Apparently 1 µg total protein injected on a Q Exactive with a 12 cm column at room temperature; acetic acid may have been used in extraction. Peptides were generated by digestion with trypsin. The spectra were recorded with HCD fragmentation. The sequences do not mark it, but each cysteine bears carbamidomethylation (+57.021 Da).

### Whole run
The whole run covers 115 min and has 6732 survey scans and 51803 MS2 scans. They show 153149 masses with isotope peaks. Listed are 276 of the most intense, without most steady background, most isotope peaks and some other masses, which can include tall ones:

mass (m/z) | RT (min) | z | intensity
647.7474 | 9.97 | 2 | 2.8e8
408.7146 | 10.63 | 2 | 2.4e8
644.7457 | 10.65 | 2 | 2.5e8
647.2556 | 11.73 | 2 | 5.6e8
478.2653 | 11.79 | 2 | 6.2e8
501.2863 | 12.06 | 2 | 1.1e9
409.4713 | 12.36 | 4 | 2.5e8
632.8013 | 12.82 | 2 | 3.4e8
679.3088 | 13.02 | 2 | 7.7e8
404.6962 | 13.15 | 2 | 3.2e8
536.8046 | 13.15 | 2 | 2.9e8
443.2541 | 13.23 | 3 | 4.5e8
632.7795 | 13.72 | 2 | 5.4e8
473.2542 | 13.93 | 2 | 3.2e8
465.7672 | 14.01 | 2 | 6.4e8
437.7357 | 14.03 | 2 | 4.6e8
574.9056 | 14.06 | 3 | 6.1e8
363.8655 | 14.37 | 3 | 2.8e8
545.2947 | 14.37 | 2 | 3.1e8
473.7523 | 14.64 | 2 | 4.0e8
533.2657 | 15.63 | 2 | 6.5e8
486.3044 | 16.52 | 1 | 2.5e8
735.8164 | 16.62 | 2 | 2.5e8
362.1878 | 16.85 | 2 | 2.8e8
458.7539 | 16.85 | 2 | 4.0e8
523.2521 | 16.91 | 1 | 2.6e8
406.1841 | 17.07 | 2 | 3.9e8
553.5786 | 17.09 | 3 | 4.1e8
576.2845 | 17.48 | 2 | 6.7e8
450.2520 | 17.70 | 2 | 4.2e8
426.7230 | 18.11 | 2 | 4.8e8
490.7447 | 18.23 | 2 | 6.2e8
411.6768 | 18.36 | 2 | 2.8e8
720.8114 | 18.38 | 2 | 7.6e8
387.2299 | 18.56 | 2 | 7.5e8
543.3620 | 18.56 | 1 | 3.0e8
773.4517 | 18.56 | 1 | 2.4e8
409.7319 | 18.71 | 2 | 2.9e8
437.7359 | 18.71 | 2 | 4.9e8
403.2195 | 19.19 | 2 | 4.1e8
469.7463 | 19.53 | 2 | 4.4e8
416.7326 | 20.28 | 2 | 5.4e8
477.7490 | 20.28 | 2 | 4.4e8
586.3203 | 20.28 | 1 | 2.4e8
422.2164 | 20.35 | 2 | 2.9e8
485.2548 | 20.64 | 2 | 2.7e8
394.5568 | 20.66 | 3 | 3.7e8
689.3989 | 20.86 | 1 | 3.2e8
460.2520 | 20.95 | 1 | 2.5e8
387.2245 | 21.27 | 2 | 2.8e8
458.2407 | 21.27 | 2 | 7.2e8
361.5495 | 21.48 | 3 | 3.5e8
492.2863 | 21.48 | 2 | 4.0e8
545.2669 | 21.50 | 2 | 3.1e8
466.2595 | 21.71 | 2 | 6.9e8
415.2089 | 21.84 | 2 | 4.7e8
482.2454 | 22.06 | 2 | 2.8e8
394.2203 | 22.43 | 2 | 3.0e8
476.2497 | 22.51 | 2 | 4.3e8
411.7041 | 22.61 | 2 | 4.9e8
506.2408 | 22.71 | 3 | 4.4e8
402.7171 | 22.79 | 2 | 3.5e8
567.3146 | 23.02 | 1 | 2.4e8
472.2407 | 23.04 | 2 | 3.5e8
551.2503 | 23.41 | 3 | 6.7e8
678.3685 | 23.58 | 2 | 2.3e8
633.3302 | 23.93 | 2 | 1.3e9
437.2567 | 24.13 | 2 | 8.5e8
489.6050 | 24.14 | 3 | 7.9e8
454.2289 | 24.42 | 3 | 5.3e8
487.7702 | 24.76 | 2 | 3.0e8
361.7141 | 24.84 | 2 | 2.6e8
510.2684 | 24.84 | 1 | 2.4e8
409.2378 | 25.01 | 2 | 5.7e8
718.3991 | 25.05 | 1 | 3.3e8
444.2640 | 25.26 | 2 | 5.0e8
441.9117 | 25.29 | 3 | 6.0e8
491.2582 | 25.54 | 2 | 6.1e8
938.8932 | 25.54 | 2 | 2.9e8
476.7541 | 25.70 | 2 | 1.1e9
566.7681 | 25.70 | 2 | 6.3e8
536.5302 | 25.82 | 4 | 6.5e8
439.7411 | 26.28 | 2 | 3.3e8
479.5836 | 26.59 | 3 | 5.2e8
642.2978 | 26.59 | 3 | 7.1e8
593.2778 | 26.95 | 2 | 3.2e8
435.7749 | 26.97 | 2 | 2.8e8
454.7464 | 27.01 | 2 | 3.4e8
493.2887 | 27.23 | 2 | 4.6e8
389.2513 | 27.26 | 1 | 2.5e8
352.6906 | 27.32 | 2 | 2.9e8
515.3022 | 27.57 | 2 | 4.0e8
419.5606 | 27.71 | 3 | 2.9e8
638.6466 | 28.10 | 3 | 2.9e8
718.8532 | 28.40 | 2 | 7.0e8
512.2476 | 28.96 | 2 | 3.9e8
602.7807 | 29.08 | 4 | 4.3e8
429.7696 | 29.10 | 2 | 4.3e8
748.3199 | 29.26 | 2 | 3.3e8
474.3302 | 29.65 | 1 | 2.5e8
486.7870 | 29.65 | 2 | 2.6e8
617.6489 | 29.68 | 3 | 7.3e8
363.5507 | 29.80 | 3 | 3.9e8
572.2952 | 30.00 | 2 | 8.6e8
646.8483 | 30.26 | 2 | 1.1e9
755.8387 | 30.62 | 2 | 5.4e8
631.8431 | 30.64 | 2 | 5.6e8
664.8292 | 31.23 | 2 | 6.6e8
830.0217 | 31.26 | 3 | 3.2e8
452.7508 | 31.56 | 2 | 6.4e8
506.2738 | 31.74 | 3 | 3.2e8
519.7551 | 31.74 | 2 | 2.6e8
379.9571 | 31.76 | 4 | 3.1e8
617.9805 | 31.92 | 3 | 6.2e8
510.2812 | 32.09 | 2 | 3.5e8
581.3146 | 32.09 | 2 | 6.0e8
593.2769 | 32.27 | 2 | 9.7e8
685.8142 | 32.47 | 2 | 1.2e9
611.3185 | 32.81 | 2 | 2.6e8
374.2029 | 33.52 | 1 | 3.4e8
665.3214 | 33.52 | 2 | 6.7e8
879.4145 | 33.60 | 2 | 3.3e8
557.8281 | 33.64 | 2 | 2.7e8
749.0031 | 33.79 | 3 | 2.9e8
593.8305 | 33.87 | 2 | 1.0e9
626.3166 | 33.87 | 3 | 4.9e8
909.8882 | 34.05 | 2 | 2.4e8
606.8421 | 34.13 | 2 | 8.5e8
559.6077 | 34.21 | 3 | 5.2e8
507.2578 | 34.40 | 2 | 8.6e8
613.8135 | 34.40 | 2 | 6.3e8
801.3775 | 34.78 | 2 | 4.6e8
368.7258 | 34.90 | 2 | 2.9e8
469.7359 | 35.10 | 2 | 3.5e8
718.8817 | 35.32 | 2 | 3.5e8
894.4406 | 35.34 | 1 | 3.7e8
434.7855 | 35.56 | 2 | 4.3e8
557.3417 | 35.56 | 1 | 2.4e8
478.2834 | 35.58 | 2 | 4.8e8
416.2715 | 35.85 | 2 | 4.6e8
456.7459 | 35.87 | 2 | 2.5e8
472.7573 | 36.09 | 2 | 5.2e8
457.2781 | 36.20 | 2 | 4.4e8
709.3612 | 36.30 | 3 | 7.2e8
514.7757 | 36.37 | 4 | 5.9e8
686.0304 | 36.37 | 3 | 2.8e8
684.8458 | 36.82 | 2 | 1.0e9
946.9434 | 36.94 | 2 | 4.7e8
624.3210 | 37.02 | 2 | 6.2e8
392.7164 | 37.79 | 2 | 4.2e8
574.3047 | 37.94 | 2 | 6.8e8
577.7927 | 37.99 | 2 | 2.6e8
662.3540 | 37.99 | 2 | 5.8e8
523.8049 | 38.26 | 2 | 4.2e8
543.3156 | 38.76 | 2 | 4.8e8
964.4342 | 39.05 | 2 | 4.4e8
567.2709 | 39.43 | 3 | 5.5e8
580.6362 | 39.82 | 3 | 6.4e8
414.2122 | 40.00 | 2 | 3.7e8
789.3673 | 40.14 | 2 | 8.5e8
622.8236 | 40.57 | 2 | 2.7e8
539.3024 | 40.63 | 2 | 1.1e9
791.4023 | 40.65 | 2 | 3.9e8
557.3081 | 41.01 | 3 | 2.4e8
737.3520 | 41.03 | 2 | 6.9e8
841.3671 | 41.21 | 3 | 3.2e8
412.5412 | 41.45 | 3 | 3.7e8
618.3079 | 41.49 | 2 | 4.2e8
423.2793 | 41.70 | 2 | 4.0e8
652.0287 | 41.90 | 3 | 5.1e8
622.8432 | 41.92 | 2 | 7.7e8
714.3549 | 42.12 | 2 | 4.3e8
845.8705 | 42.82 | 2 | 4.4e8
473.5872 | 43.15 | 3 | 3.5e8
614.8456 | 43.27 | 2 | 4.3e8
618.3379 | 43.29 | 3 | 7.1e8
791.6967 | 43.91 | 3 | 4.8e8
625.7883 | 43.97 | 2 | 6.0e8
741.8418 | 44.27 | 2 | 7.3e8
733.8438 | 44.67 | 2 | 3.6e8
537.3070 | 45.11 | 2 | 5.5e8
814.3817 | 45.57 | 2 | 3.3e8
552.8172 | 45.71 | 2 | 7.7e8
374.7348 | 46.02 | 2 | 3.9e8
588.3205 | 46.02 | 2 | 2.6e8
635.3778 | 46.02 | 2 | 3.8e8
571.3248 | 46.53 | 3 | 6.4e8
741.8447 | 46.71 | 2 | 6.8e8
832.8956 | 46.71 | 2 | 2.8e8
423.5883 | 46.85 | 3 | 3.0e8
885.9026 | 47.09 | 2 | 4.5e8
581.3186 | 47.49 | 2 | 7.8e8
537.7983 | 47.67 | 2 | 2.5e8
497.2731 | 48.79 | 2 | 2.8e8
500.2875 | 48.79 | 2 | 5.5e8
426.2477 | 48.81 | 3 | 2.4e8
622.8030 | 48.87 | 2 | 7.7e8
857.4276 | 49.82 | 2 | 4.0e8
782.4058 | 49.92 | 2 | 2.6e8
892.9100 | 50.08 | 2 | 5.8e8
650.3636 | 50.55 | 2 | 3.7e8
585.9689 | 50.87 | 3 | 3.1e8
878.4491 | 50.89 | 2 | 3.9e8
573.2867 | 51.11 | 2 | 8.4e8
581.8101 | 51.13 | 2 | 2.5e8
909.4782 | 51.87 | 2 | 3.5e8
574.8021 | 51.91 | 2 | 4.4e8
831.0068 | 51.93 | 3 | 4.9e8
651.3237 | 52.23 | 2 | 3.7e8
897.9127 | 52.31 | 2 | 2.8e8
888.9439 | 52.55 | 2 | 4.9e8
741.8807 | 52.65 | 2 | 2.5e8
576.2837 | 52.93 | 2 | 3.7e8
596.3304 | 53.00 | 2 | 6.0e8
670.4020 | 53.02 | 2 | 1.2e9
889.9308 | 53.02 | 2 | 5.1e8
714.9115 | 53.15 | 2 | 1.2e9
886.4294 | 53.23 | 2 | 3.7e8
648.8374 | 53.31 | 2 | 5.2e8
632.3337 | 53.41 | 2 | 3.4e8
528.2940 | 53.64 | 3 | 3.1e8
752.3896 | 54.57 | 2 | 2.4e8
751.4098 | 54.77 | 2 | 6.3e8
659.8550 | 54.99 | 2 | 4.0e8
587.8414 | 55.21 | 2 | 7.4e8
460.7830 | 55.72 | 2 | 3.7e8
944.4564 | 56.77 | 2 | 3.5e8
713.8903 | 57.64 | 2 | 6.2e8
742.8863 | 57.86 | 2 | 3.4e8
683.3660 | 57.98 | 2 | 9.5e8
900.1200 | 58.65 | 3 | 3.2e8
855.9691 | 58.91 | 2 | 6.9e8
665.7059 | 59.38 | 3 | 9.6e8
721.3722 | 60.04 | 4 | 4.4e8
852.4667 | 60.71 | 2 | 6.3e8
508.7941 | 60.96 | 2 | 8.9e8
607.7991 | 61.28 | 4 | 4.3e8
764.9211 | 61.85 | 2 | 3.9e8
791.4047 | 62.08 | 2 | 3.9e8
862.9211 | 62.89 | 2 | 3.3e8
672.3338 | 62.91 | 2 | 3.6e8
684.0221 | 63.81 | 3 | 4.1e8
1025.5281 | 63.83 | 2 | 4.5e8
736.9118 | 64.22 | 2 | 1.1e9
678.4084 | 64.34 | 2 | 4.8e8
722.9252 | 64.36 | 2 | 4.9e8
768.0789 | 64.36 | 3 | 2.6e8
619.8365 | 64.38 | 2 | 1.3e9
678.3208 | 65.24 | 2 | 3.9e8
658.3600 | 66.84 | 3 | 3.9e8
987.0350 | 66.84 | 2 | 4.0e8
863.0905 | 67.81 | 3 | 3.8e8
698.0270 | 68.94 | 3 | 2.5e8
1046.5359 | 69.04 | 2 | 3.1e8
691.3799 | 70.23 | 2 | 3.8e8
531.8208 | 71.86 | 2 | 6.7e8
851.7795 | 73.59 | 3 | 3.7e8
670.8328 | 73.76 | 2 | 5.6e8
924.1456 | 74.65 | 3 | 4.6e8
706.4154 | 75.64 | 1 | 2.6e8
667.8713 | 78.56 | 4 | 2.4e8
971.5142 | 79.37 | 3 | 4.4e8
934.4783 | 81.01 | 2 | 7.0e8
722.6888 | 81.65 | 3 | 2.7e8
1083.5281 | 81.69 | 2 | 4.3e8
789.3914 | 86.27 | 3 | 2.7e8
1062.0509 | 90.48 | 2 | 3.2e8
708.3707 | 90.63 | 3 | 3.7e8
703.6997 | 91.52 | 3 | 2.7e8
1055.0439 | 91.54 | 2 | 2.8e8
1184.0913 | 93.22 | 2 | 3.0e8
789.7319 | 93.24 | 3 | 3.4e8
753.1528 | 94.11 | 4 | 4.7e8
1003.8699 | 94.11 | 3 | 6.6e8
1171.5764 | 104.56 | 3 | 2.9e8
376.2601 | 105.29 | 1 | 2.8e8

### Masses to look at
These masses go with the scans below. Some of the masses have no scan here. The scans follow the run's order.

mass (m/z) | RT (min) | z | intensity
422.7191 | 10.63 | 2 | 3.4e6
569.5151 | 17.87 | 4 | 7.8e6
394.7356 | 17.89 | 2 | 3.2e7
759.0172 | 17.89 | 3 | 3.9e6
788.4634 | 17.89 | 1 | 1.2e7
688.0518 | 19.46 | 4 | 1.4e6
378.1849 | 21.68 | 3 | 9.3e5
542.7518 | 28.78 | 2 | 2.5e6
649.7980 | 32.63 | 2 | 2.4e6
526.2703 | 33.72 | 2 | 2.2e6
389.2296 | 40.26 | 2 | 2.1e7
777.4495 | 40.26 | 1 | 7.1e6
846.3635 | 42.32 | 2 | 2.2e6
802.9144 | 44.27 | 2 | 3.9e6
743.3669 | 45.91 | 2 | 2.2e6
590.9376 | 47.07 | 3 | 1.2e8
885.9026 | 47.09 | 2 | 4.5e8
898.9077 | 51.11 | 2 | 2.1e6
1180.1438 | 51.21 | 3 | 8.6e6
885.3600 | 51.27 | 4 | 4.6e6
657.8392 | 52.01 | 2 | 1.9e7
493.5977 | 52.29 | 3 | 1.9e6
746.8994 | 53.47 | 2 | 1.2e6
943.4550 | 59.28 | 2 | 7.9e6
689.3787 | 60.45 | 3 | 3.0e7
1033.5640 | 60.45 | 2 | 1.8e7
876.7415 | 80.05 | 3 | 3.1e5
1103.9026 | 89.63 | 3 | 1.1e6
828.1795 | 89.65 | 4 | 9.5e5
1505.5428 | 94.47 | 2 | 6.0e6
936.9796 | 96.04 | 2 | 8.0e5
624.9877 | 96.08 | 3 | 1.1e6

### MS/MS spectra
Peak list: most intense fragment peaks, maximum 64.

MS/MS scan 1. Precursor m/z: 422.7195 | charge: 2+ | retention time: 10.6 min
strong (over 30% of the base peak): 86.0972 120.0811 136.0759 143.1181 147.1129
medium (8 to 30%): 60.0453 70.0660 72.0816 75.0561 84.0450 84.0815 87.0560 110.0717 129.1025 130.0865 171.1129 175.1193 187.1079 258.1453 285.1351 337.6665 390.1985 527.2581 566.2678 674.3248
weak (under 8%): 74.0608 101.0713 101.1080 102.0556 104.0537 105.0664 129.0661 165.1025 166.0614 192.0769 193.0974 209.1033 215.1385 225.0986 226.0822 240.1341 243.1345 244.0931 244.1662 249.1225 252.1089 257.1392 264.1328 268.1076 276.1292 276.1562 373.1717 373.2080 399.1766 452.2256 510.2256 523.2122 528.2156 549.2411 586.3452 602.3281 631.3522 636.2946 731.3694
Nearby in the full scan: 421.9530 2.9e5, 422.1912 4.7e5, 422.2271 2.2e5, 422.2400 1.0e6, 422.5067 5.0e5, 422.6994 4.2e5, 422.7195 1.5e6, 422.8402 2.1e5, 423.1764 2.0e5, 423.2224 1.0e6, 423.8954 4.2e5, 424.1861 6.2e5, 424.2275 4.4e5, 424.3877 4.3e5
Ions assigned:
  143.1181 a2
  120.0811 Imm-F
  86.0972 Imm-L/I
  147.1129 y1
  84.0815 Imm-K-NH3
  110.0717 Imm-H
  129.1025 y1-H2O
  674.3248 y5
  130.0865 y1-NH3
  390.1985 y3
  527.2581 y4
  171.1129 b2
  337.6665 y5^2+
  285.1351 internal-FH
  258.1453 y2-H2O
  84.0450 Imm-E-H2O
  87.0560 Imm-N
  102.0556 Imm-E
  252.1089 internal-HN
  264.1328 y4^2+
  399.1766 internal-FHN
  276.1562 y2
  244.0931 internal-NE
  257.1392 internal-FH-CO
  373.1717 y3-NH3
  101.1080 Imm-K
  510.2256 y4-NH3
  226.0822 internal-NE-H2O
Likeliest peptide: GIFHNEK, probability 99%

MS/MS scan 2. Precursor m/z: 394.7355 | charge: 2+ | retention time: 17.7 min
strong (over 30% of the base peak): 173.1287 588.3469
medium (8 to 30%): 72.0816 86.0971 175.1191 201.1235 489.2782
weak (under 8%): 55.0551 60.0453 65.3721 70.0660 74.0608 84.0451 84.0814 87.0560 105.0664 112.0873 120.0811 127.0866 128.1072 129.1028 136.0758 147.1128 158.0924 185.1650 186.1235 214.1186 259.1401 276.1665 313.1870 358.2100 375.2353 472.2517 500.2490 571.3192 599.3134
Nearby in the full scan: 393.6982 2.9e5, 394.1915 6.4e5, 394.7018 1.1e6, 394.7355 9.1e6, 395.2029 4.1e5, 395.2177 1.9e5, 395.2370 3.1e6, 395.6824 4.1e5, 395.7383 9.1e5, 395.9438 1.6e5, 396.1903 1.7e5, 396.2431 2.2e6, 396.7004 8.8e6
Ions assigned:
  173.1287 a2
  588.3469 y5
  86.0971 Imm-L/I
  489.2782 y4
  72.0816 Imm-V
  201.1235 b2
  175.1191 y1
  214.1186 internal-VN
  375.2353 y3
  259.1401 y2-NH3
  87.0560 Imm-N
  60.0453 a1
  276.1665 y2
  472.2517 y4-NH3
  186.1235 internal-VN-CO
  571.3192 y5-NH3
  158.0924 y1-NH3
  358.2100 y3-NH3
  313.1870 internal-VNV
  112.0873 Imm-R-NH3
  74.0608 Imm-T
Likeliest peptide: SIVNVTR, probability 99%

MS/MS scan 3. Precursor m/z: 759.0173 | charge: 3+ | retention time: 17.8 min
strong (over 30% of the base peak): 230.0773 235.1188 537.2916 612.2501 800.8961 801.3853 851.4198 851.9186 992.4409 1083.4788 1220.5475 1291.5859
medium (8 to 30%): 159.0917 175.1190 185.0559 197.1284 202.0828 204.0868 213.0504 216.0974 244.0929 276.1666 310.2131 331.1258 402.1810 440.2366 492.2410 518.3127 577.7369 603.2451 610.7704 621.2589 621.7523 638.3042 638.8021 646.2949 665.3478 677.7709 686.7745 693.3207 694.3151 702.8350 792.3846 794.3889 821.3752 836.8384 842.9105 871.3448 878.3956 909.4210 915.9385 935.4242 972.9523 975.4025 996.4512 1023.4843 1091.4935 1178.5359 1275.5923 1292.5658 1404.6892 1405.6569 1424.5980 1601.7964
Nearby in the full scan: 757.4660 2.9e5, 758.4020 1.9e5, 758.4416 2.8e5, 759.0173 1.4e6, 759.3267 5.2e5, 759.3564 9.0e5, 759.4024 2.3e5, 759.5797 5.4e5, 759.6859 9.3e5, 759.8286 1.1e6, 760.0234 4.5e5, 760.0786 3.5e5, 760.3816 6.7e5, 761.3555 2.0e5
Ions assigned:
  800.8961 y14^2+
  1083.4788 y9
  230.0773 b2
  1220.5475 y10
  851.9186 y15^2+ M+1
  537.2916 y4
  235.1188 internal-PH
  851.4198 y15^2+
  1291.5859 y11
  610.7704 y10^2+
  646.2949 y11^2+
  794.3889 y6
  996.4512 y8
  702.8350 y12^2+
  972.9523 y17^2+
  915.9385 y16^2+
  202.0828 a2
  197.1284 internal-PV
  175.1190 y1
  216.0974 internal-NT
  694.3151 y12-NH3^2+
  1023.4843 y18^2+
  665.3478 y5
  792.3846 y14-NH3^2+
  440.2366 y3
  244.0929 internal-NE
  909.4210 y7
  331.1258 b3
  518.3127 internal-PVLAH
  842.9105 y15-NH3^2+
  310.2131 internal-PVL
  213.0504 b2-NH3
Likeliest peptide: DNTNETPVLAHSSDEQPHQR, probability 99%

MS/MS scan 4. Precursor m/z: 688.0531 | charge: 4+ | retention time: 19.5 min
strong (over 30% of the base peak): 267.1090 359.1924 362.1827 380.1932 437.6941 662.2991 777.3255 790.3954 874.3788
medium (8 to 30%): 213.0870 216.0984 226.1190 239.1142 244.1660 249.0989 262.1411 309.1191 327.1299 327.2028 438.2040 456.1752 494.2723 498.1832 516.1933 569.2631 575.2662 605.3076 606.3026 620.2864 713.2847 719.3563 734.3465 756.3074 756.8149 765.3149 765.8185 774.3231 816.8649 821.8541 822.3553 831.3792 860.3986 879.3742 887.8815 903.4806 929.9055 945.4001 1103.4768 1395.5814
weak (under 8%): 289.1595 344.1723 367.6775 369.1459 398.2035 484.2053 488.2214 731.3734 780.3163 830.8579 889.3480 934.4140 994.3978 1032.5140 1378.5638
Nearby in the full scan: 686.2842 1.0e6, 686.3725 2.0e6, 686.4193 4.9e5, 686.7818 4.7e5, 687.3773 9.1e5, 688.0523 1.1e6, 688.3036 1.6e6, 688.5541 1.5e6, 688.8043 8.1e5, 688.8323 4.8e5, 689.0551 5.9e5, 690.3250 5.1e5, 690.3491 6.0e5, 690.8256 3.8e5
Ions assigned:
  874.3788 y8
  380.1932 b3
  359.1924 y3
  362.1827 b3-H2O
  267.1090 b2
  437.6941 y8^2+
  777.3255 y7
  662.2991 y6
  605.3076 b5
  765.8185 b14-H2O^2+ M+1
  887.8815 b16^2+
  213.0870 internal-PD
  822.3553 b15-NH3^2+
  765.3149 b14-H2O^2+
  734.3465 b6
  516.1933 internal-PDSSE
  239.1142 a2
  226.1190 internal-PQ
  575.2662 y5
  774.3231 b14^2+
  821.8541 b15-H2O^2+
  216.0984 internal-NT
  249.0989 b2-H2O
  262.1411 y2
  879.3742 b16-NH3^2+
  484.2053 internal-PQEE
  830.8579 b15^2+
  488.2214 y9^2+
  367.6775 b6^2+
Likeliest peptide: HEIPQEENDSGHSSINTPDSSEPDK, probability 99%

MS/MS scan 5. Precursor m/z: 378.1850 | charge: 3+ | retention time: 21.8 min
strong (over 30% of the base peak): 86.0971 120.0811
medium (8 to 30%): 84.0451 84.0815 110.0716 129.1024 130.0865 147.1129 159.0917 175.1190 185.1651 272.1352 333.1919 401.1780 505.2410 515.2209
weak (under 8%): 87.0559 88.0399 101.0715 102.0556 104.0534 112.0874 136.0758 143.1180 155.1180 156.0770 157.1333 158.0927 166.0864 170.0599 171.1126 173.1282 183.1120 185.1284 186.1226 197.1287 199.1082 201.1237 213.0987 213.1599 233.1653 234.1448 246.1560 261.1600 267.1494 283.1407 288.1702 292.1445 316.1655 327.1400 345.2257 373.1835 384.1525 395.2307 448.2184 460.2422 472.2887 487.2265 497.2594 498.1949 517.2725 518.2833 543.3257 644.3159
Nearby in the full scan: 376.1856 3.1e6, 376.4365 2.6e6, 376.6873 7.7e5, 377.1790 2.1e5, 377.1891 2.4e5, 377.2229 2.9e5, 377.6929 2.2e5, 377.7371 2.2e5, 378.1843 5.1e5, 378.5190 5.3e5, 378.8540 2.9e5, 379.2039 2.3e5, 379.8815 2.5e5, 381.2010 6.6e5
Ions assigned:
  86.0971 Imm-L/I
  515.2209 b4
  159.0917 Imm-W
  84.0815 Imm-K-NH3
  333.1919 y2
  129.1024 y1-H2O
  147.1129 y1
  401.1780 b3
  505.2410 y4
  84.0451 Imm-E-H2O
  130.0865 y1-NH3
  272.1352 b2
  487.2265 y4-H2O
  87.0559 Imm-N
  88.0399 Imm-D
  373.1835 a3
  102.0556 Imm-E
  316.1655 y2-NH3
  498.1949 b4-NH3
  171.1126 internal-IG
  112.0874 Imm-R-NH3
  448.2184 y3
  143.1180 internal-IG-CO
  384.1525 b3-NH3
Likeliest peptide: RDENIGDWK, probability 99%

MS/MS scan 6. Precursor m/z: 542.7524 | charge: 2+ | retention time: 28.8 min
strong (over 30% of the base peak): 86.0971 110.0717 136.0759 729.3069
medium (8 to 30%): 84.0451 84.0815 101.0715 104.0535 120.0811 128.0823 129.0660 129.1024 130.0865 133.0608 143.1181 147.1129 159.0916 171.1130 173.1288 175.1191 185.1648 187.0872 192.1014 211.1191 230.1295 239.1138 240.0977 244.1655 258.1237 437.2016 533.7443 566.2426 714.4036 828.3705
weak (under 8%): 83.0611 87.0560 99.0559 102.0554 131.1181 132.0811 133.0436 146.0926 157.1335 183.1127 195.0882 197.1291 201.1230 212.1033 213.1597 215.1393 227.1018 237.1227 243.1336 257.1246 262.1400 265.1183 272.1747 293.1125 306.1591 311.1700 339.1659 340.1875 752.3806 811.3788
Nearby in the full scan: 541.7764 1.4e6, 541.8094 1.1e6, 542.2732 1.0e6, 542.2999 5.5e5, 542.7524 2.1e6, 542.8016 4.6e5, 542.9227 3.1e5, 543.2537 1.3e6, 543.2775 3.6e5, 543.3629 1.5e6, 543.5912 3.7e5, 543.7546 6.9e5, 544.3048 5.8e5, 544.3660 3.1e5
Ions assigned:
  136.0759 Imm-Y
  729.3069 y5
  84.0451 Imm-E-H2O
  175.1191 y1
  240.0977 b2-NH3
  828.3705 y6
  239.1138 b2-H2O
  533.7443 prec-H2O^2+
  566.2426 y4
  104.0535 Imm-M
  101.0715 a1
  437.2016 y3
  339.1659 b3-NH3
  102.0554 Imm-E
  306.1591 y2
  257.1246 b2
Likeliest peptide: QQVYEMMR, probability 99%

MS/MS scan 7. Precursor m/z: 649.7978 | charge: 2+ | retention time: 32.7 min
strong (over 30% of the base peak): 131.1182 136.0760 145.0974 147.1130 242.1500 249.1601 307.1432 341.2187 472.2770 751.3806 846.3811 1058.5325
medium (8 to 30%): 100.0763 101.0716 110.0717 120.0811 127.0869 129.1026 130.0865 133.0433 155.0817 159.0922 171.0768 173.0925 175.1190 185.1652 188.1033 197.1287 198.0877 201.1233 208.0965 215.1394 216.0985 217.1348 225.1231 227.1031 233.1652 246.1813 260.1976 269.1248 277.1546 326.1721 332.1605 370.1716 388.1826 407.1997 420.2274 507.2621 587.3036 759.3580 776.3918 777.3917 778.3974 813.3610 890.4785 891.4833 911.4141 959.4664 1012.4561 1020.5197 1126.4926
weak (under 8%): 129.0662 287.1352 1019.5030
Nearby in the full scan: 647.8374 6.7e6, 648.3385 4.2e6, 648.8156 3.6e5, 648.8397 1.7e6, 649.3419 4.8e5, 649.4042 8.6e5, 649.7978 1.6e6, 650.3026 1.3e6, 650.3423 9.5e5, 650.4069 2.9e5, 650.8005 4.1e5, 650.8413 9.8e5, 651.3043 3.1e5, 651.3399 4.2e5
Ions assigned:
  751.3806 y6
  307.1432 y2
  147.1130 y1
  145.0974 a2
  133.0433 Imm-C(cam)
  129.1026 y1-H2O
  507.2621 y4
  120.0811 Imm-F
  173.0925 b2
  911.4141 y7
  130.0865 y1-NH3
  155.0817 b2-H2O
  420.2274 y3
  388.1826 b4
  269.1248 b3-H2O
  1012.4561 y8
  1126.4926 y9
  332.1605 internal-PFS
  370.1716 b4-H2O
  287.1352 b3
Likeliest peptide: ATNTCPFSLCK, probability 99%
Likely also present: LQVLSGDDPEVK (2+), giving b2 242.1500, y2 246.1813, b3 341.2187, y4 472.2770, y5 587.3036, y8 846.3811, y9 959.4664, y10 1058.5325

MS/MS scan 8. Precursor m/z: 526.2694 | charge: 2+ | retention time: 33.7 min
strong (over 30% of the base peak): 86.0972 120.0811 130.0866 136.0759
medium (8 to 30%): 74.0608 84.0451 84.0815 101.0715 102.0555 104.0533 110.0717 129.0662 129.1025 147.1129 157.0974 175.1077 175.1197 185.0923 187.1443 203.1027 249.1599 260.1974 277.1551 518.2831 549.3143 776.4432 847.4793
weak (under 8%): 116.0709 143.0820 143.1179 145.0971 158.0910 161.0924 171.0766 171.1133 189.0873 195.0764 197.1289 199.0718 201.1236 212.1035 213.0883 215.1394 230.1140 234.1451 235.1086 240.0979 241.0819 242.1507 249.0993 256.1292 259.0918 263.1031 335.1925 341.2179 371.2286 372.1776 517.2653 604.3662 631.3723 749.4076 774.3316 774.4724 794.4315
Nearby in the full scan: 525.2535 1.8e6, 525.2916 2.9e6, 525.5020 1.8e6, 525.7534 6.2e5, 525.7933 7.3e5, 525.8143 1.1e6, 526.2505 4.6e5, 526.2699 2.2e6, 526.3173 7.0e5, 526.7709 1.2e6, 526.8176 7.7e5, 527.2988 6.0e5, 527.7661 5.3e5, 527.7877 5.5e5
Ions assigned:
  86.0972 Imm-L/I
  136.0759 Imm-Y
  130.0866 y1-NH3
  147.1129 y1
  129.1025 y1-H2O
  84.0815 Imm-K-NH3
  84.0451 Imm-E-H2O
  101.0715 a1
  260.1974 y2
  102.0555 Imm-E
  518.2831 y4
  517.2653 prec-H2O^2+
  631.3723 y5
  794.4315 y6
  371.2286 y3-H2O
  230.1140 a2
  241.0819 b2-NH3
  240.0979 b2-H2O
  372.1776 internal-LEE
  774.3316 b6-H2O
Likeliest peptide: QEYLEELK, probability 99%

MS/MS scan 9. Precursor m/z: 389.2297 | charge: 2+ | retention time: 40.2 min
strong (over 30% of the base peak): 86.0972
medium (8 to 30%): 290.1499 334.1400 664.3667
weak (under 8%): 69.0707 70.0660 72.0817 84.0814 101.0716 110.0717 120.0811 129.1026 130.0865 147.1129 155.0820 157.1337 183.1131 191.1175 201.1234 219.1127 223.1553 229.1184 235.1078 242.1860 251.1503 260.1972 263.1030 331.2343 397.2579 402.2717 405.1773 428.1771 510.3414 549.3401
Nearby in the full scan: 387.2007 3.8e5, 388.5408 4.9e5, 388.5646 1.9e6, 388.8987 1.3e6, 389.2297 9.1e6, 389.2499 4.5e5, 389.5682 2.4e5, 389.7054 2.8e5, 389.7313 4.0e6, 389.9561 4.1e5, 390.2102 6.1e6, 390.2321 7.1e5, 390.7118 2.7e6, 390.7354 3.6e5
Ions assigned:
  86.0972 Imm-L/I
  334.1400 internal-DFA
  664.3667 y6
  290.1499 internal-FAA
  147.1129 y1
  405.1773 internal-DFAA
  260.1972 y2
  120.0811 Imm-F
  549.3401 y5
  201.1234 a2
  229.1184 b2
  129.1026 y1-H2O
  331.2343 y3
  263.1030 internal-DF
  402.2717 y4
  219.1127 internal-FA
  130.0865 y1-NH3
  84.0814 Imm-K-NH3
  235.1078 internal-DF-CO
  242.1860 y2-H2O
  191.1175 internal-FA-CO
Likeliest peptide: IDFAALK, probability 99%

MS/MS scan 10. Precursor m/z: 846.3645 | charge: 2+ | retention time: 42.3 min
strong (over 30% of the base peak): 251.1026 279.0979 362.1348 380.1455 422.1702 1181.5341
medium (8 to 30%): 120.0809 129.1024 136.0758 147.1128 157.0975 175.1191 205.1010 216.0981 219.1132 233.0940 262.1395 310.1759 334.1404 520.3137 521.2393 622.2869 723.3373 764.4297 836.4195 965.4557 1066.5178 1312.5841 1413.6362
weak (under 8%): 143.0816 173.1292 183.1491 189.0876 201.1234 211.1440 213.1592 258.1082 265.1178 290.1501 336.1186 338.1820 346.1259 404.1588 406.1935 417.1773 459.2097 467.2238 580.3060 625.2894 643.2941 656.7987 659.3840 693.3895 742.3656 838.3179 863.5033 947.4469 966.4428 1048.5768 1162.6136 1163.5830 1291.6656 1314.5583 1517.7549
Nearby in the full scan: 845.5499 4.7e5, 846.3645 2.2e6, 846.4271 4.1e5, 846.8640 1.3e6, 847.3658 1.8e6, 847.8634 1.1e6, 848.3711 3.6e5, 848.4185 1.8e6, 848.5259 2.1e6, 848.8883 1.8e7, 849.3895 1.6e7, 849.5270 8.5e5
Ions assigned:
  251.1026 a2
  422.1702 y3
  1181.5341 y10
  279.0979 b2
  362.1348 b3-H2O
  380.1455 b3
  723.3373 y6
  622.2869 y5
  521.2393 y4
  836.4195 y7
  965.4557 y8
  1312.5841 y11
  136.0758 Imm-Y
  205.1010 internal-TM-CO
  1066.5178 y9
  262.1395 y2
  233.0940 internal-TM
  147.1128 y1
  129.1024 y1-H2O
  1413.6362 y12
  346.1259 internal-N[+0.9840]TE
  459.2097 internal-N[+0.9840]TEL
  656.7987 y11^2+
  404.1588 y3-H2O
  947.4469 y8-H2O
  265.1178 internal-YT
  201.1234 internal-TV
  173.1292 internal-TV-CO
Likeliest peptide: DYTMN[+0.9840]TELTTVCDK, probability 99%

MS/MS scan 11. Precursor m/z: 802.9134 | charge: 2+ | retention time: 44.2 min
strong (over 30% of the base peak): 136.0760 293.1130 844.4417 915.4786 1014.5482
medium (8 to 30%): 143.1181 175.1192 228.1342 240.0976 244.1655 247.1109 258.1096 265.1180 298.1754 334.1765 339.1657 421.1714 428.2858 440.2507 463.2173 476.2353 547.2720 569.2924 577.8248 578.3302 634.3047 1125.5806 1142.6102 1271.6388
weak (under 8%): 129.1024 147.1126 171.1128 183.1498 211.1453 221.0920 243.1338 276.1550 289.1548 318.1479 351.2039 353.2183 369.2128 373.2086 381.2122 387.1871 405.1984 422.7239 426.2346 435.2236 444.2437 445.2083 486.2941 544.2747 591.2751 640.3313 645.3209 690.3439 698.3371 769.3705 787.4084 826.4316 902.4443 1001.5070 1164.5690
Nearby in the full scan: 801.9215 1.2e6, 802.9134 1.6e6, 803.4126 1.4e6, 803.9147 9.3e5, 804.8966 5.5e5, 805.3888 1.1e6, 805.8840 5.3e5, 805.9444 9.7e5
Ions assigned:
  136.0760 Imm-Y
  844.4417 y8
  915.4786 y9
  293.1130 internal-YE
  1014.5482 y10
  634.3047 y6
  334.1765 b3
  421.1714 internal-YEQ
  476.2353 y4
  265.1180 internal-YE-CO
  1125.5806 y11-NH3
  547.2720 y5
  258.1096 internal-EQ
  463.2173 b4
  143.1181 a2
  1142.6102 y11
  298.1754 internal-PLS
  569.2924 internal-PLSAAE
  240.0976 internal-EQ-H2O
  1271.6388 y12
  440.2507 internal-PLSAA
  228.1342 internal-QV
  591.2751 b5
  276.1550 y2
  387.1871 y3-H2O
  405.1984 y3
  435.2236 a4
  690.3439 b6
  147.1126 y1
  826.4316 y8-H2O
  183.1498 internal-PL-CO
  369.2128 internal-APLS
  171.1128 b2
  422.7239 y8^2+
  129.1024 y1-H2O
  445.2083 b4-H2O
  211.1453 internal-PL
Likeliest peptide: GLYEQVAPLSAAEEK, probability 99%

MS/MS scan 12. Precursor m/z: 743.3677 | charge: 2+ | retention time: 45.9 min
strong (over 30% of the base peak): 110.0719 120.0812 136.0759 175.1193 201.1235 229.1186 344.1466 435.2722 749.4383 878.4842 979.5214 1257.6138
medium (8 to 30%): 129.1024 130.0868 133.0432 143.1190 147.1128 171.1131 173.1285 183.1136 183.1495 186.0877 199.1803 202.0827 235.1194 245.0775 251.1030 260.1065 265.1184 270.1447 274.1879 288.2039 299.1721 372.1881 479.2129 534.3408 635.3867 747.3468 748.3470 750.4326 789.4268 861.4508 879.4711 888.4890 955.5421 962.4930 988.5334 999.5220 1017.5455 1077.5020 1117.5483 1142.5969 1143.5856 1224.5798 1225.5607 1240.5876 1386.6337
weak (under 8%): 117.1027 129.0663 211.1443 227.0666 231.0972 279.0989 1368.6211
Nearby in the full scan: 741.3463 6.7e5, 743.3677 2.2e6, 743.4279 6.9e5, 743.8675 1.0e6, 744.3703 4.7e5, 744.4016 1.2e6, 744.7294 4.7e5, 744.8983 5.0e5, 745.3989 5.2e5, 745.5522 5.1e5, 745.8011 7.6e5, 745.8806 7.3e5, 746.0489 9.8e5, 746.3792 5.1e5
Ions assigned:
  201.1235 a2
  1257.6138 y10
  979.5214 y8
  136.0759 Imm-Y
  344.1466 b3
  229.1186 b2
  175.1193 y1
  120.0812 Imm-F
  435.2722 y3
  749.4383 y6
  1142.5969 y9
  251.1030 internal-DY-CO
  245.0775 internal-ED
  635.3867 y5
  534.3408 y4
  288.2039 y2
  265.1184 internal-YT
  1240.5876 y10-NH3
  962.4930 y8-NH3
  861.4508 y7-NH3
  231.0972 internal-TE
  279.0989 internal-DY
  227.0666 internal-ED-H2O
Likeliest peptide: VEDYTENTVFLR, probability 99%

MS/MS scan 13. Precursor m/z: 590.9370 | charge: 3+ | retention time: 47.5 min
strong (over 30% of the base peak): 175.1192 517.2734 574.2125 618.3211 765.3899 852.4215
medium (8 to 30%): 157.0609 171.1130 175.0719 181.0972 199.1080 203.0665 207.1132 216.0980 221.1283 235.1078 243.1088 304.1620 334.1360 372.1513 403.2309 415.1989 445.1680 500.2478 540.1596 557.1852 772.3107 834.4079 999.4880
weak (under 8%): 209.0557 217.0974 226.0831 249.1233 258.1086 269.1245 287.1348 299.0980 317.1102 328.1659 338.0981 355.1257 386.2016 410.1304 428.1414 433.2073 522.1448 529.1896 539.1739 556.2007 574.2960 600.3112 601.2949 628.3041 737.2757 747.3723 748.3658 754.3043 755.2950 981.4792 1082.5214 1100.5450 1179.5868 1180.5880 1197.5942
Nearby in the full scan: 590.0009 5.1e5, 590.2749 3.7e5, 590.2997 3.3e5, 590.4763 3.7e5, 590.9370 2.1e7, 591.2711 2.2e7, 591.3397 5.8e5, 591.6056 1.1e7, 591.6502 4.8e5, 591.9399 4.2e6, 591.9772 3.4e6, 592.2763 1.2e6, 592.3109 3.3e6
Ions assigned:
  618.3211 y5
  852.4215 y7
  765.3899 y6
  517.2734 y4
  574.2125 b5
  175.1192 y1
  999.4880 y8
  207.1132 internal-FS-CO
  243.1088 internal-NQ
  557.1852 b5-NH3
  403.2309 y3
  834.4079 y7-H2O
  304.1620 y2
  203.0665 b2
  445.1680 b4
  199.1080 internal-PT
  181.0972 internal-PT-H2O
  372.1513 internal-NQE
  171.1130 internal-PT-CO
  500.2478 y8^2+
  221.1283 internal-TF-CO
  235.1078 internal-FS
  772.3107 b7
  216.0980 internal-TN
  175.0719 a2
  754.3043 b7-H2O
  317.1102 b3
  747.3723 y6-H2O
  258.1086 internal-QE
  428.1414 b4-NH3
  601.2949 y5-NH3
  299.0980 b3-H2O
  1100.5450 y9
  748.3658 y6-NH3
  981.4792 y8-H2O
  217.0974 internal-FS-H2O
  287.1348 y2-NH3
  1180.5880 y10-H2O M+1
  556.2007 b5-H2O
  1197.5942 y10
  433.2073 internal-PTFS
  1179.5868 y10-H2O
  249.1233 internal-TF
  386.2016 y3-NH3
  1082.5214 y9-H2O
  600.3112 y5-H2O
Likeliest peptide: SDNQEPTFSFTNVER, probability 99%

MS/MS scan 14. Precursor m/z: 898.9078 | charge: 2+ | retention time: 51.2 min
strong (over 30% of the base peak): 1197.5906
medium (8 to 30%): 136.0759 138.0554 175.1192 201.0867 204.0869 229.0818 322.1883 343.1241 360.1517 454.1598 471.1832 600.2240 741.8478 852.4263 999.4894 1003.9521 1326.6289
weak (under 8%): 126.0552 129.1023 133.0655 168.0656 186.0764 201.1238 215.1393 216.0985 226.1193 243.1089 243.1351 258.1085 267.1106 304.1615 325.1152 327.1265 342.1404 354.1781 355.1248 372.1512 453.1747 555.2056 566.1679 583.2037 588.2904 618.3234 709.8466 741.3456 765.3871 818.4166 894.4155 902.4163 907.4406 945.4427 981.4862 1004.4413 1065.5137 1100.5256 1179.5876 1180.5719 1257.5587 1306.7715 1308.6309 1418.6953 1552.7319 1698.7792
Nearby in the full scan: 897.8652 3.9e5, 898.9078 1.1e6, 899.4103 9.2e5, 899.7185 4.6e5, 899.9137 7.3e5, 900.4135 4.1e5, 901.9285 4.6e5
Relative to scan 13, the neutral mass is about 26.01 Da heavier. The peaks in common include scan 13's y1, y2, y5, y6, y7, y8, y9 and y10. Shifted by that mass: scan 13's b2 to 229.0818, b3 to 343.1241, b4 to 471.1832, b5 to 600.2240.
Ions assigned:
  1197.5906 y10
  471.1832 b4
  343.1241 b3
  229.0818 b2
  600.2240 b5
  852.4263 y7
  175.1192 y1
  1326.6289 y11
  201.0867 a2
  999.4894 y8
  454.1598 b4-NH3
  583.2037 b5-NH3
  243.1089 internal-NQ
  765.3871 y6
  1308.6309 y11-H2O
  1180.5719 y10-NH3
  618.3234 y5
  981.4862 y8-H2O
  325.1152 b3-H2O
  304.1615 y2
  1100.5256 y9
  1179.5876 y10-H2O
  216.0985 internal-TN
  372.1512 internal-NQE
  258.1085 internal-QE
  453.1747 b4-H2O
Likeliest peptide: [+26.0157]-SDNQEPTFSFTNVER, probability 75%; alternatively something unlisted, probability 25%

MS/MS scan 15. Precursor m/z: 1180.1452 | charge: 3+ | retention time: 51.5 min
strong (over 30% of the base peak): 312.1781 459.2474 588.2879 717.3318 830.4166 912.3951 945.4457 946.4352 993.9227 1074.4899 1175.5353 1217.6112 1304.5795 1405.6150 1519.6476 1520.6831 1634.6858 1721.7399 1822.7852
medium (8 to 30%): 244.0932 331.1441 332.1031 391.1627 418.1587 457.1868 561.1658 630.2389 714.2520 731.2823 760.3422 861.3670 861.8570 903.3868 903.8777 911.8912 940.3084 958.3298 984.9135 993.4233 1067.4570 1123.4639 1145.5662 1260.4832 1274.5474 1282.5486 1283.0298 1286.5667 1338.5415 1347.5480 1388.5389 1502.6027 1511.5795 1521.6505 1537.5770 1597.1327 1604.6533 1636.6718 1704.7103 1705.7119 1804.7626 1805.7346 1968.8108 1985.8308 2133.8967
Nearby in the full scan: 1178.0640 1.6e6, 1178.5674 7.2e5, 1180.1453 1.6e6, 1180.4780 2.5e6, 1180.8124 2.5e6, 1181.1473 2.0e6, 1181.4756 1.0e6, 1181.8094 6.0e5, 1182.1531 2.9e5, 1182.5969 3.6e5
Ions assigned:
  1175.5353 y9
  945.4457 y7
  830.4166 y6
  717.3318 y5
  1822.7852 y15
  588.2879 y4
  1074.4899 y8
  1304.5795 y10
  459.2474 y3
  1721.7399 y14
  1519.6476 y12
  1634.6858 y13
  1405.6150 y11
  312.1781 y2
  912.3951 y15^2+ M+1
  993.9227 y16^2+ M+1
  1985.8308 y16
  331.1441 b3
  911.8912 y15^2+
  332.1031 internal-CGN
  984.9135 y16-NH3^2+
  993.4233 y16^2+
  861.3670 y14^2+
  958.3298 b9-NH3
  760.3422 y12^2+
  1705.7119 y14-NH3 M+1
  1804.7626 y15-H2O
  1805.7346 y15-NH3
  1604.6533 y27^2+
  1286.5667 y10-H2O
  903.3868 y15-NH3^2+
  1704.7103 y14-NH3
  1968.8108 y16-NH3
  714.2520 b7-NH3
  391.1627 internal-NEF
  418.1587 internal-TSDN
  244.0932 internal-NE
  731.2823 b7
  1338.5415 y22-NH3^2+
  1282.5486 y21^2+
Likeliest peptide: GLCGNNDDESTNEFYTSDNTETEDIEEFHR, probability 99%

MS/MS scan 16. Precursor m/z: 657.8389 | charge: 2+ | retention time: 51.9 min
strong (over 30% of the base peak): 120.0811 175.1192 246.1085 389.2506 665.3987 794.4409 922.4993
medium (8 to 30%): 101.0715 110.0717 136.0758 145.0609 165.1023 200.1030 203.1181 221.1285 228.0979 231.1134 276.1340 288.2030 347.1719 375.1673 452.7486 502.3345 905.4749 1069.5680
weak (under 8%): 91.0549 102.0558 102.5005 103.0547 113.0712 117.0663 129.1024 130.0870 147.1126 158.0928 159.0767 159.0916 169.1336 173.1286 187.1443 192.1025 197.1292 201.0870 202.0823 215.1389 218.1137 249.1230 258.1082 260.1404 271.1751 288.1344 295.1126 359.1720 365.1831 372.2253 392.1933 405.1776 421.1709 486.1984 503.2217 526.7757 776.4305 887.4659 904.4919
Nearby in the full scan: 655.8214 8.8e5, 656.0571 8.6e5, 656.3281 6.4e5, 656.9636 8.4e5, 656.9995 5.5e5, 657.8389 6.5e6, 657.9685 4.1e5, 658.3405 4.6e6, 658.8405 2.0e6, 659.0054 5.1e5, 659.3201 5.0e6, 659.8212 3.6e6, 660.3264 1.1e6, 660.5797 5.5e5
Ions assigned:
  120.0811 Imm-F
  794.4409 y6
  922.4993 y7
  665.3987 y5
  175.1192 y1
  246.1085 b3
  389.2506 y3
  228.0979 b3-H2O
  1069.5680 y8
  221.1285 internal-TF-CO
  905.4749 y7-NH3
  136.0758 Imm-Y
  502.3345 y4
  276.1340 internal-FQ
  101.0715 Imm-Q
  288.2030 y2
  145.0609 b2
  375.1673 b4-H2O
  231.1134 internal-TF-H2O
  452.7486 y7-H2O^2+
  187.1443 internal-LT-CO
  218.1137 a3
  258.1082 internal-QE
  215.1389 internal-LT
  776.4305 y6-H2O
  249.1230 internal-TF
  904.4919 y7-H2O
  158.0928 y1-NH3
  372.2253 y3-NH3
  159.0767 internal-GT
  197.1292 internal-LT-H2O
  117.0663 a2
  271.1751 y2-NH3
  405.1776 internal-FQE
  102.0558 Imm-E
  503.2217 b5-H2O
  421.1709 internal-QEY
  526.7757 y8-NH3^2+
Likeliest peptide: SGTFQEYLTIR, probability 99%

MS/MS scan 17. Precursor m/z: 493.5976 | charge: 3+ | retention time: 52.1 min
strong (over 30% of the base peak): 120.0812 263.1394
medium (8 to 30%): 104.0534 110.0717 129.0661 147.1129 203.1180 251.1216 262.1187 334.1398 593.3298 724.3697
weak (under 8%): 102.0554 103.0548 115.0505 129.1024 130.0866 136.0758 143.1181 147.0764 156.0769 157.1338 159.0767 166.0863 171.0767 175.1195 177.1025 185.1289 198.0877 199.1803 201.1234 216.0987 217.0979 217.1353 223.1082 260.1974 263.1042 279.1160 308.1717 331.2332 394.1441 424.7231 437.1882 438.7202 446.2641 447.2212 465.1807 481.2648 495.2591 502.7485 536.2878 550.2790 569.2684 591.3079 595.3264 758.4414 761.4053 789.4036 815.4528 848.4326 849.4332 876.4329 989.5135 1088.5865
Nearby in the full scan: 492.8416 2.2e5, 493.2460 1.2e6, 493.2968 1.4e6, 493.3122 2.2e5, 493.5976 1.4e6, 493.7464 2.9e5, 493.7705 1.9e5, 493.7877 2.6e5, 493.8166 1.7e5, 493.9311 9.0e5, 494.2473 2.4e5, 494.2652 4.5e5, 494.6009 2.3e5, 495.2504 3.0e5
Ions assigned: -
Likeliest peptide: no peptide assigned

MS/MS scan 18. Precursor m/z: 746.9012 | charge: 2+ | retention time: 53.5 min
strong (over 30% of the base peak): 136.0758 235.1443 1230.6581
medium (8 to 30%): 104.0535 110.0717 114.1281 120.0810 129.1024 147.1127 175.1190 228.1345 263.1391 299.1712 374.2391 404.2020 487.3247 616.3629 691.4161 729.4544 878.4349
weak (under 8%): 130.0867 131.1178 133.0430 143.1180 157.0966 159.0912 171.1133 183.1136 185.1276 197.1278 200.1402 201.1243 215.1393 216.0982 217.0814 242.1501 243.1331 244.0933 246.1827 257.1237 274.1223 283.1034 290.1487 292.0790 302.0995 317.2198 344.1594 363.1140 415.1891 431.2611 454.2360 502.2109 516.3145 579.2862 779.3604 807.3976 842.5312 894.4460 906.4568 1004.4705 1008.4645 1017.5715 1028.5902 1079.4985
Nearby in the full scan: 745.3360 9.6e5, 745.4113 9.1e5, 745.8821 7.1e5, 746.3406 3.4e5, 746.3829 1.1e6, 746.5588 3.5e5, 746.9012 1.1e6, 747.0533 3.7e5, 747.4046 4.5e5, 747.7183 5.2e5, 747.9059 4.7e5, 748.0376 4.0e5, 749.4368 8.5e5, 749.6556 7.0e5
Ions assigned:
  136.0758 Imm-Y
  235.1443 a2
  1230.6581 y12
  228.1345 internal-IGG
  263.1391 b2
  147.1127 y1
  129.1024 y1-H2O
  729.4544 y7
  374.2391 y4
  616.3629 y6
  487.3247 y5
  1028.5902 y10
  130.0867 y1-NH3
  215.1393 internal-EI-CO
  171.1133 internal-IG
  842.5312 y8
  317.2198 y3
  243.1331 internal-EI
  143.1180 internal-IG-CO
  302.0995 internal-DGE
Likeliest peptide: YVSDGEIIEIGGLK, probability 99%

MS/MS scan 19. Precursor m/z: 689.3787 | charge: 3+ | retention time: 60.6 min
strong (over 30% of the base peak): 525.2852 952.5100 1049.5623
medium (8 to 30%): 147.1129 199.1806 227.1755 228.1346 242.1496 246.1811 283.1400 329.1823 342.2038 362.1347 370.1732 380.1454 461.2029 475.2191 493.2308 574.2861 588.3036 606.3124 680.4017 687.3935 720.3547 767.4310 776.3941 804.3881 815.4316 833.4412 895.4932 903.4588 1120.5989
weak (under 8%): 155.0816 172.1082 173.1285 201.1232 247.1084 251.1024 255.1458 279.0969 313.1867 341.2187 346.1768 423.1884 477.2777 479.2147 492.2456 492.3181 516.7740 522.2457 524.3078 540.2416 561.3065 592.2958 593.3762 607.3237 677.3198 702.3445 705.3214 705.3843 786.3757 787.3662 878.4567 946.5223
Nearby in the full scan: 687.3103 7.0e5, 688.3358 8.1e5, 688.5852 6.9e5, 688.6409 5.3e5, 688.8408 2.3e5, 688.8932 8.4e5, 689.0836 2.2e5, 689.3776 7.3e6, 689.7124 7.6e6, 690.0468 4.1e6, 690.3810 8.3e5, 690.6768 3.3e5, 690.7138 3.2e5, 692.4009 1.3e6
Ions assigned:
  1049.5623 y10
  525.2852 y10^2+
  952.5100 y9
  283.1400 internal-PGQ
  767.4310 y7
  199.1806 a2
  833.4412 b7
  362.1347 internal-DYT-H2O
  342.2038 b3
  588.3036 b5-H2O
  227.1755 b2
  680.4017 y6
  147.1129 y1
  246.1811 y2
  815.4316 b7-H2O
  228.1346 internal-VQ
  370.1732 internal-PGQS
  606.3124 b5
  1120.5989 y11
  329.1823 internal-TVQ
  895.4932 y8
  380.1454 internal-DYT
  242.1496 internal-QL
  493.2308 internal-LDYT
  251.1024 internal-DY-CO
  705.3843 b6
  201.1232 internal-TV
  155.0816 internal-PG
  516.7740 y10-NH3^2+
  313.1867 internal-QLA
  492.3181 y4
  173.1285 y3^2+
  878.4567 y8-NH3
  423.1884 internal-SSTF
  341.2187 internal-VQL
  479.2147 internal-DYTV
  492.2456 internal-YTVQ
  279.0969 internal-DY
  946.5223 b8
Likeliest peptide: ILDYTVQLAPGQSSTFVVK, probability 99%

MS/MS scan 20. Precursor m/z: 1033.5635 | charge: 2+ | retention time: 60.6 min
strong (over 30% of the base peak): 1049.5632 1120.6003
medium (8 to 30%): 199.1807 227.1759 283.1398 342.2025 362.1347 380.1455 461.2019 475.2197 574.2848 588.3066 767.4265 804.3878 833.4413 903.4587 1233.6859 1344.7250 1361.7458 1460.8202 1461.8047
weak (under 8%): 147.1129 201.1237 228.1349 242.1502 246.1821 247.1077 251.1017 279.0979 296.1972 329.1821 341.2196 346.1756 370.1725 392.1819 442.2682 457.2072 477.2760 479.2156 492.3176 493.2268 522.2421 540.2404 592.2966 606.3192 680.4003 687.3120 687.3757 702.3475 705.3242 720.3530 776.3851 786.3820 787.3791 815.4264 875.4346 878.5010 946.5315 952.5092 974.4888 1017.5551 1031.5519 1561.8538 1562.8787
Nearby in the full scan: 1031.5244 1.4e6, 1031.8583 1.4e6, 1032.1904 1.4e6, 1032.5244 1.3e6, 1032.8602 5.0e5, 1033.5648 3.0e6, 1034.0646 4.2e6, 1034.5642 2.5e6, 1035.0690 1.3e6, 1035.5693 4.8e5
The same neutral mass as scan 19, in a different charge state and at about the same time. Recurring here: that scan's y1, y2, y4, y6, y7, y9, y10 and y11.
Ions assigned:
  1049.5632 y10
  1120.6003 y11
  342.2025 b3
  1233.6859 y12
  1361.7458 y13
  362.1347 internal-DYT-H2O
  1344.7250 y13-NH3
  283.1398 internal-PGQ
  588.3066 b5-H2O
  1460.8202 y14
  767.4265 y7
  833.4413 b7
  380.1455 internal-DYT
  227.1759 b2
  199.1807 a2
  606.3192 b5
  251.1017 internal-DY-CO
  492.3176 y4
  329.1821 internal-TVQ
  457.2072 internal-PGQSS
  370.1725 internal-PGQS
  952.5092 y9
  228.1349 internal-VQ
  479.2156 internal-DYTV
  815.4264 b7-H2O
  246.1821 y2
  493.2268 internal-LDYT
  341.2196 internal-VQL
  680.4003 y6
  946.5315 b8
  687.3757 b6-H2O
  1561.8538 y15
  201.1237 internal-TV
  392.1819 internal-LDY
  1017.5551 b9
  147.1129 y1
  442.2682 internal-TVQL
  279.0979 internal-DY
  242.1502 internal-QL
  1031.5519 y10-H2O
Likeliest peptide: ILDYTVQLAPGQSSTFVVK, probability 99%

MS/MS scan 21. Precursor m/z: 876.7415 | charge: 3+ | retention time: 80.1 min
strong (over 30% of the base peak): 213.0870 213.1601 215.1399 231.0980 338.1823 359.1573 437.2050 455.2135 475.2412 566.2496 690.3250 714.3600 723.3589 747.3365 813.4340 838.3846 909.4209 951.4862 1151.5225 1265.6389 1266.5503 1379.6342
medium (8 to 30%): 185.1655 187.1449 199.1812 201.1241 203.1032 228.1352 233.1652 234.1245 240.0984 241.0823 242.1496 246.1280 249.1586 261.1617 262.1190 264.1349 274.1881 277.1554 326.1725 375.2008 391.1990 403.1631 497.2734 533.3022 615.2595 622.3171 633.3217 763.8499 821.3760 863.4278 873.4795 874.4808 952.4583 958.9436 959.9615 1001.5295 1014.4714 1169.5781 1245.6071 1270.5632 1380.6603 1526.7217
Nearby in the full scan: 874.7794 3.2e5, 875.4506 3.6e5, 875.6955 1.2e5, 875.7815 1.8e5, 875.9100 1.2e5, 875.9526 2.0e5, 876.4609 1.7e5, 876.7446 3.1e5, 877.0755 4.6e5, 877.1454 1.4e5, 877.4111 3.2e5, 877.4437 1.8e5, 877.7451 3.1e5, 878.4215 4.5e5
Ions assigned:
  437.2050 b4-H2O
  1266.5503 y10
  723.3589 y5
  455.2135 b4
  1151.5225 y9
  1379.6342 y11
  909.4209 y7
  213.0870 a2
  475.2412 y3
  838.3846 y6
  690.3250 y11^2+
  231.0980 internal-TE
  359.1573 internal-TEQ
  215.1399 internal-IT
  338.1823 y2
  566.2496 b5-H2O
  228.1352 internal-LN
  958.9436 y15^2+
  233.1652 internal-FL-CO
  1014.4714 y16-NH3^2+
  249.1586 internal-YL-CO
  187.1449 internal-IT-CO
  203.1032 internal-TE-CO
  262.1190 internal-NF
  326.1725 a3
  234.1245 internal-NF-CO
  241.0823 b2
  763.8499 y12^2+
  261.1617 internal-FL
  391.1990 internal-YLN
  375.2008 internal-LNF
  277.1554 internal-YL
Likeliest peptide: [-17.0265]-QEITEQYLNFLDNQADTFHYR, probability 99%

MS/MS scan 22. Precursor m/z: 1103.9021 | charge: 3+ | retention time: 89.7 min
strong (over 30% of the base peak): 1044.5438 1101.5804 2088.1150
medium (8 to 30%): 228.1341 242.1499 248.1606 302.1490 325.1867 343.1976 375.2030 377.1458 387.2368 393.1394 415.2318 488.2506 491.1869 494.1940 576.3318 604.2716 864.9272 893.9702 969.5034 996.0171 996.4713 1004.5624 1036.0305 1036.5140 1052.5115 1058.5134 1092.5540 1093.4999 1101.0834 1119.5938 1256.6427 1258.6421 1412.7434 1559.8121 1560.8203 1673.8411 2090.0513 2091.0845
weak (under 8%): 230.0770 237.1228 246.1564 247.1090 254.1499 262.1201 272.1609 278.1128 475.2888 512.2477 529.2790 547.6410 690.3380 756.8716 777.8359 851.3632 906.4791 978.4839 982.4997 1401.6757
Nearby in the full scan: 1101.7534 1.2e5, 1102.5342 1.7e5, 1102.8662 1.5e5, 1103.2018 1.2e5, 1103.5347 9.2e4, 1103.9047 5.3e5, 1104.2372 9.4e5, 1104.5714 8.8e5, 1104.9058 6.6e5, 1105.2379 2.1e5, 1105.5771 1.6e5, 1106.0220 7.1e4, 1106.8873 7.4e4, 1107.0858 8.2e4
Ions assigned:
  1044.5438 y19^2+
  1101.5804 y10-H2O
  1256.6427 y11
  1101.0834 y20^2+
  248.1606 y2
  377.1458 internal-NDF
  1412.7434 y13
  1036.0305 y19-NH3^2+
  343.1976 b4
  242.1499 b3
  325.1867 b4-H2O
  415.2318 internal-LPGF
  375.2030 internal-FNI
  1673.8411 y15
  228.1341 internal-NI
  996.0171 y18^2+
  893.9702 y16^2+
  576.3318 y5
  491.1869 internal-NDFN
  1119.5938 y10
  302.1490 internal-PGF
  393.1394 internal-YND
  1559.8121 y14
  1004.5624 y9
  488.2506 b5-H2O
  529.2790 internal-PGFIN
  475.2888 y4
  262.1201 internal-FN
  278.1128 internal-YN
  254.1499 internal-GLT-H2O
  230.0770 internal-ND
  272.1609 internal-GLT
Likeliest peptide: AGLTYNDFNILPGFINFGVHDVSLETNITK, probability 99%

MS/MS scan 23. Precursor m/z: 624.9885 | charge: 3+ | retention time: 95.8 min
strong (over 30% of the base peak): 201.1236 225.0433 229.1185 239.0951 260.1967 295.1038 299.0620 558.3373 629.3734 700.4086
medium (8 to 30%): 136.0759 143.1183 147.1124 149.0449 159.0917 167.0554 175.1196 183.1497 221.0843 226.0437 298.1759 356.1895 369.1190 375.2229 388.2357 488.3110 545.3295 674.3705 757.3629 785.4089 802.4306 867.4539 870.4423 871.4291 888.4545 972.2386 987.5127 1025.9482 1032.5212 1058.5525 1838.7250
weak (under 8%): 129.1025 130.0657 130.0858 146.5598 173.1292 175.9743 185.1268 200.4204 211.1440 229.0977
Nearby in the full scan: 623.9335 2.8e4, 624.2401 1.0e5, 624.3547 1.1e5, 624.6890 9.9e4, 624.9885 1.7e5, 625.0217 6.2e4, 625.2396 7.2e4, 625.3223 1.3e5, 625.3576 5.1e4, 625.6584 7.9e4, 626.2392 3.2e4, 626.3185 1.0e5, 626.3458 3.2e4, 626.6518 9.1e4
Ions assigned:
  201.1236 a2
  260.1967 y2
  229.1185 b2
  545.3295 y5
  159.0917 Imm-W
  674.3705 y6
  375.2229 y3
  785.4089 y7-NH3
  802.4306 y7
  147.1124 y1
  488.3110 y4
  129.1025 y1-H2O
  130.0858 y1-NH3
Likeliest peptide: DLSPLWEMVQEGIDLK, probability 99%
Likely also present: IPSFGIDGTVALAAGLNVR (3+), giving y1 175.1196, b2 211.1440, b3 298.1759, y5 558.3373, y6 629.3734, y7 700.4086, b10 987.5127, b11 1058.5525

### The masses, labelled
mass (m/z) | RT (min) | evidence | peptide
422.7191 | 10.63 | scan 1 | GIFHNEK
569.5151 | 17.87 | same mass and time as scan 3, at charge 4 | DNTNETPVLAHSSDEQPHQR
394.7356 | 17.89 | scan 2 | SIVNVTR
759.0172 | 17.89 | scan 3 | DNTNETPVLAHSSDEQPHQR
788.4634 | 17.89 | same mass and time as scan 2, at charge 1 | SIVNVTR
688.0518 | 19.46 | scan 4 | HEIPQEENDSGHSSINTPDSSEPDK
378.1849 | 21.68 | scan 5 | RDENIGDWK
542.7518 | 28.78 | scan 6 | QQVYEMMR
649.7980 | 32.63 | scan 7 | ATNTCPFSLCK
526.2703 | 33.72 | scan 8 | QEYLEELK
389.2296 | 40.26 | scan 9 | IDFAALK
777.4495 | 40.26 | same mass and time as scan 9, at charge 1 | IDFAALK
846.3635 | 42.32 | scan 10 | DYTMN[+0.9840]TELTTVCDK
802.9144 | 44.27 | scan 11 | GLYEQVAPLSAAEEK
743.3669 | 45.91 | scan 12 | VEDYTENTVFLR
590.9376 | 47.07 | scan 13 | SDNQEPTFSFTNVER
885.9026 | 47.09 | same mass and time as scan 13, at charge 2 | SDNQEPTFSFTNVER
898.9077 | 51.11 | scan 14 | [+26.0157]-SDNQEPTFSFTNVER (uncertain)
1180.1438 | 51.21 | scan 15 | GLCGNNDDESTNEFYTSDNTETEDIEEFHR
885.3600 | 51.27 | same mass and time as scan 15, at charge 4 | GLCGNNDDESTNEFYTSDNTETEDIEEFHR
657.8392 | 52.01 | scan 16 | SGTFQEYLTIR
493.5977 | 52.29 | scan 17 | no label
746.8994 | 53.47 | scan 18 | YVSDGEIIEIGGLK
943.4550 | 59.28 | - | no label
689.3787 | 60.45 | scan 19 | ILDYTVQLAPGQSSTFVVK
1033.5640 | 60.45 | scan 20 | ILDYTVQLAPGQSSTFVVK
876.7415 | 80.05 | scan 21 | [-17.0265]-QEITEQYLNFLDNQADTFHYR
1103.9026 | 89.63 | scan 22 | AGLTYNDFNILPGFINFGVHDVSLETNITK
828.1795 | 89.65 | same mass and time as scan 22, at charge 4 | AGLTYNDFNILPGFINFGVHDVSLETNITK
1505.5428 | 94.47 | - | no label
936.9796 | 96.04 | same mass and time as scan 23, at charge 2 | DLSPLWEMVQEGIDLK
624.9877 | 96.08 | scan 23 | DLSPLWEMVQEGIDLK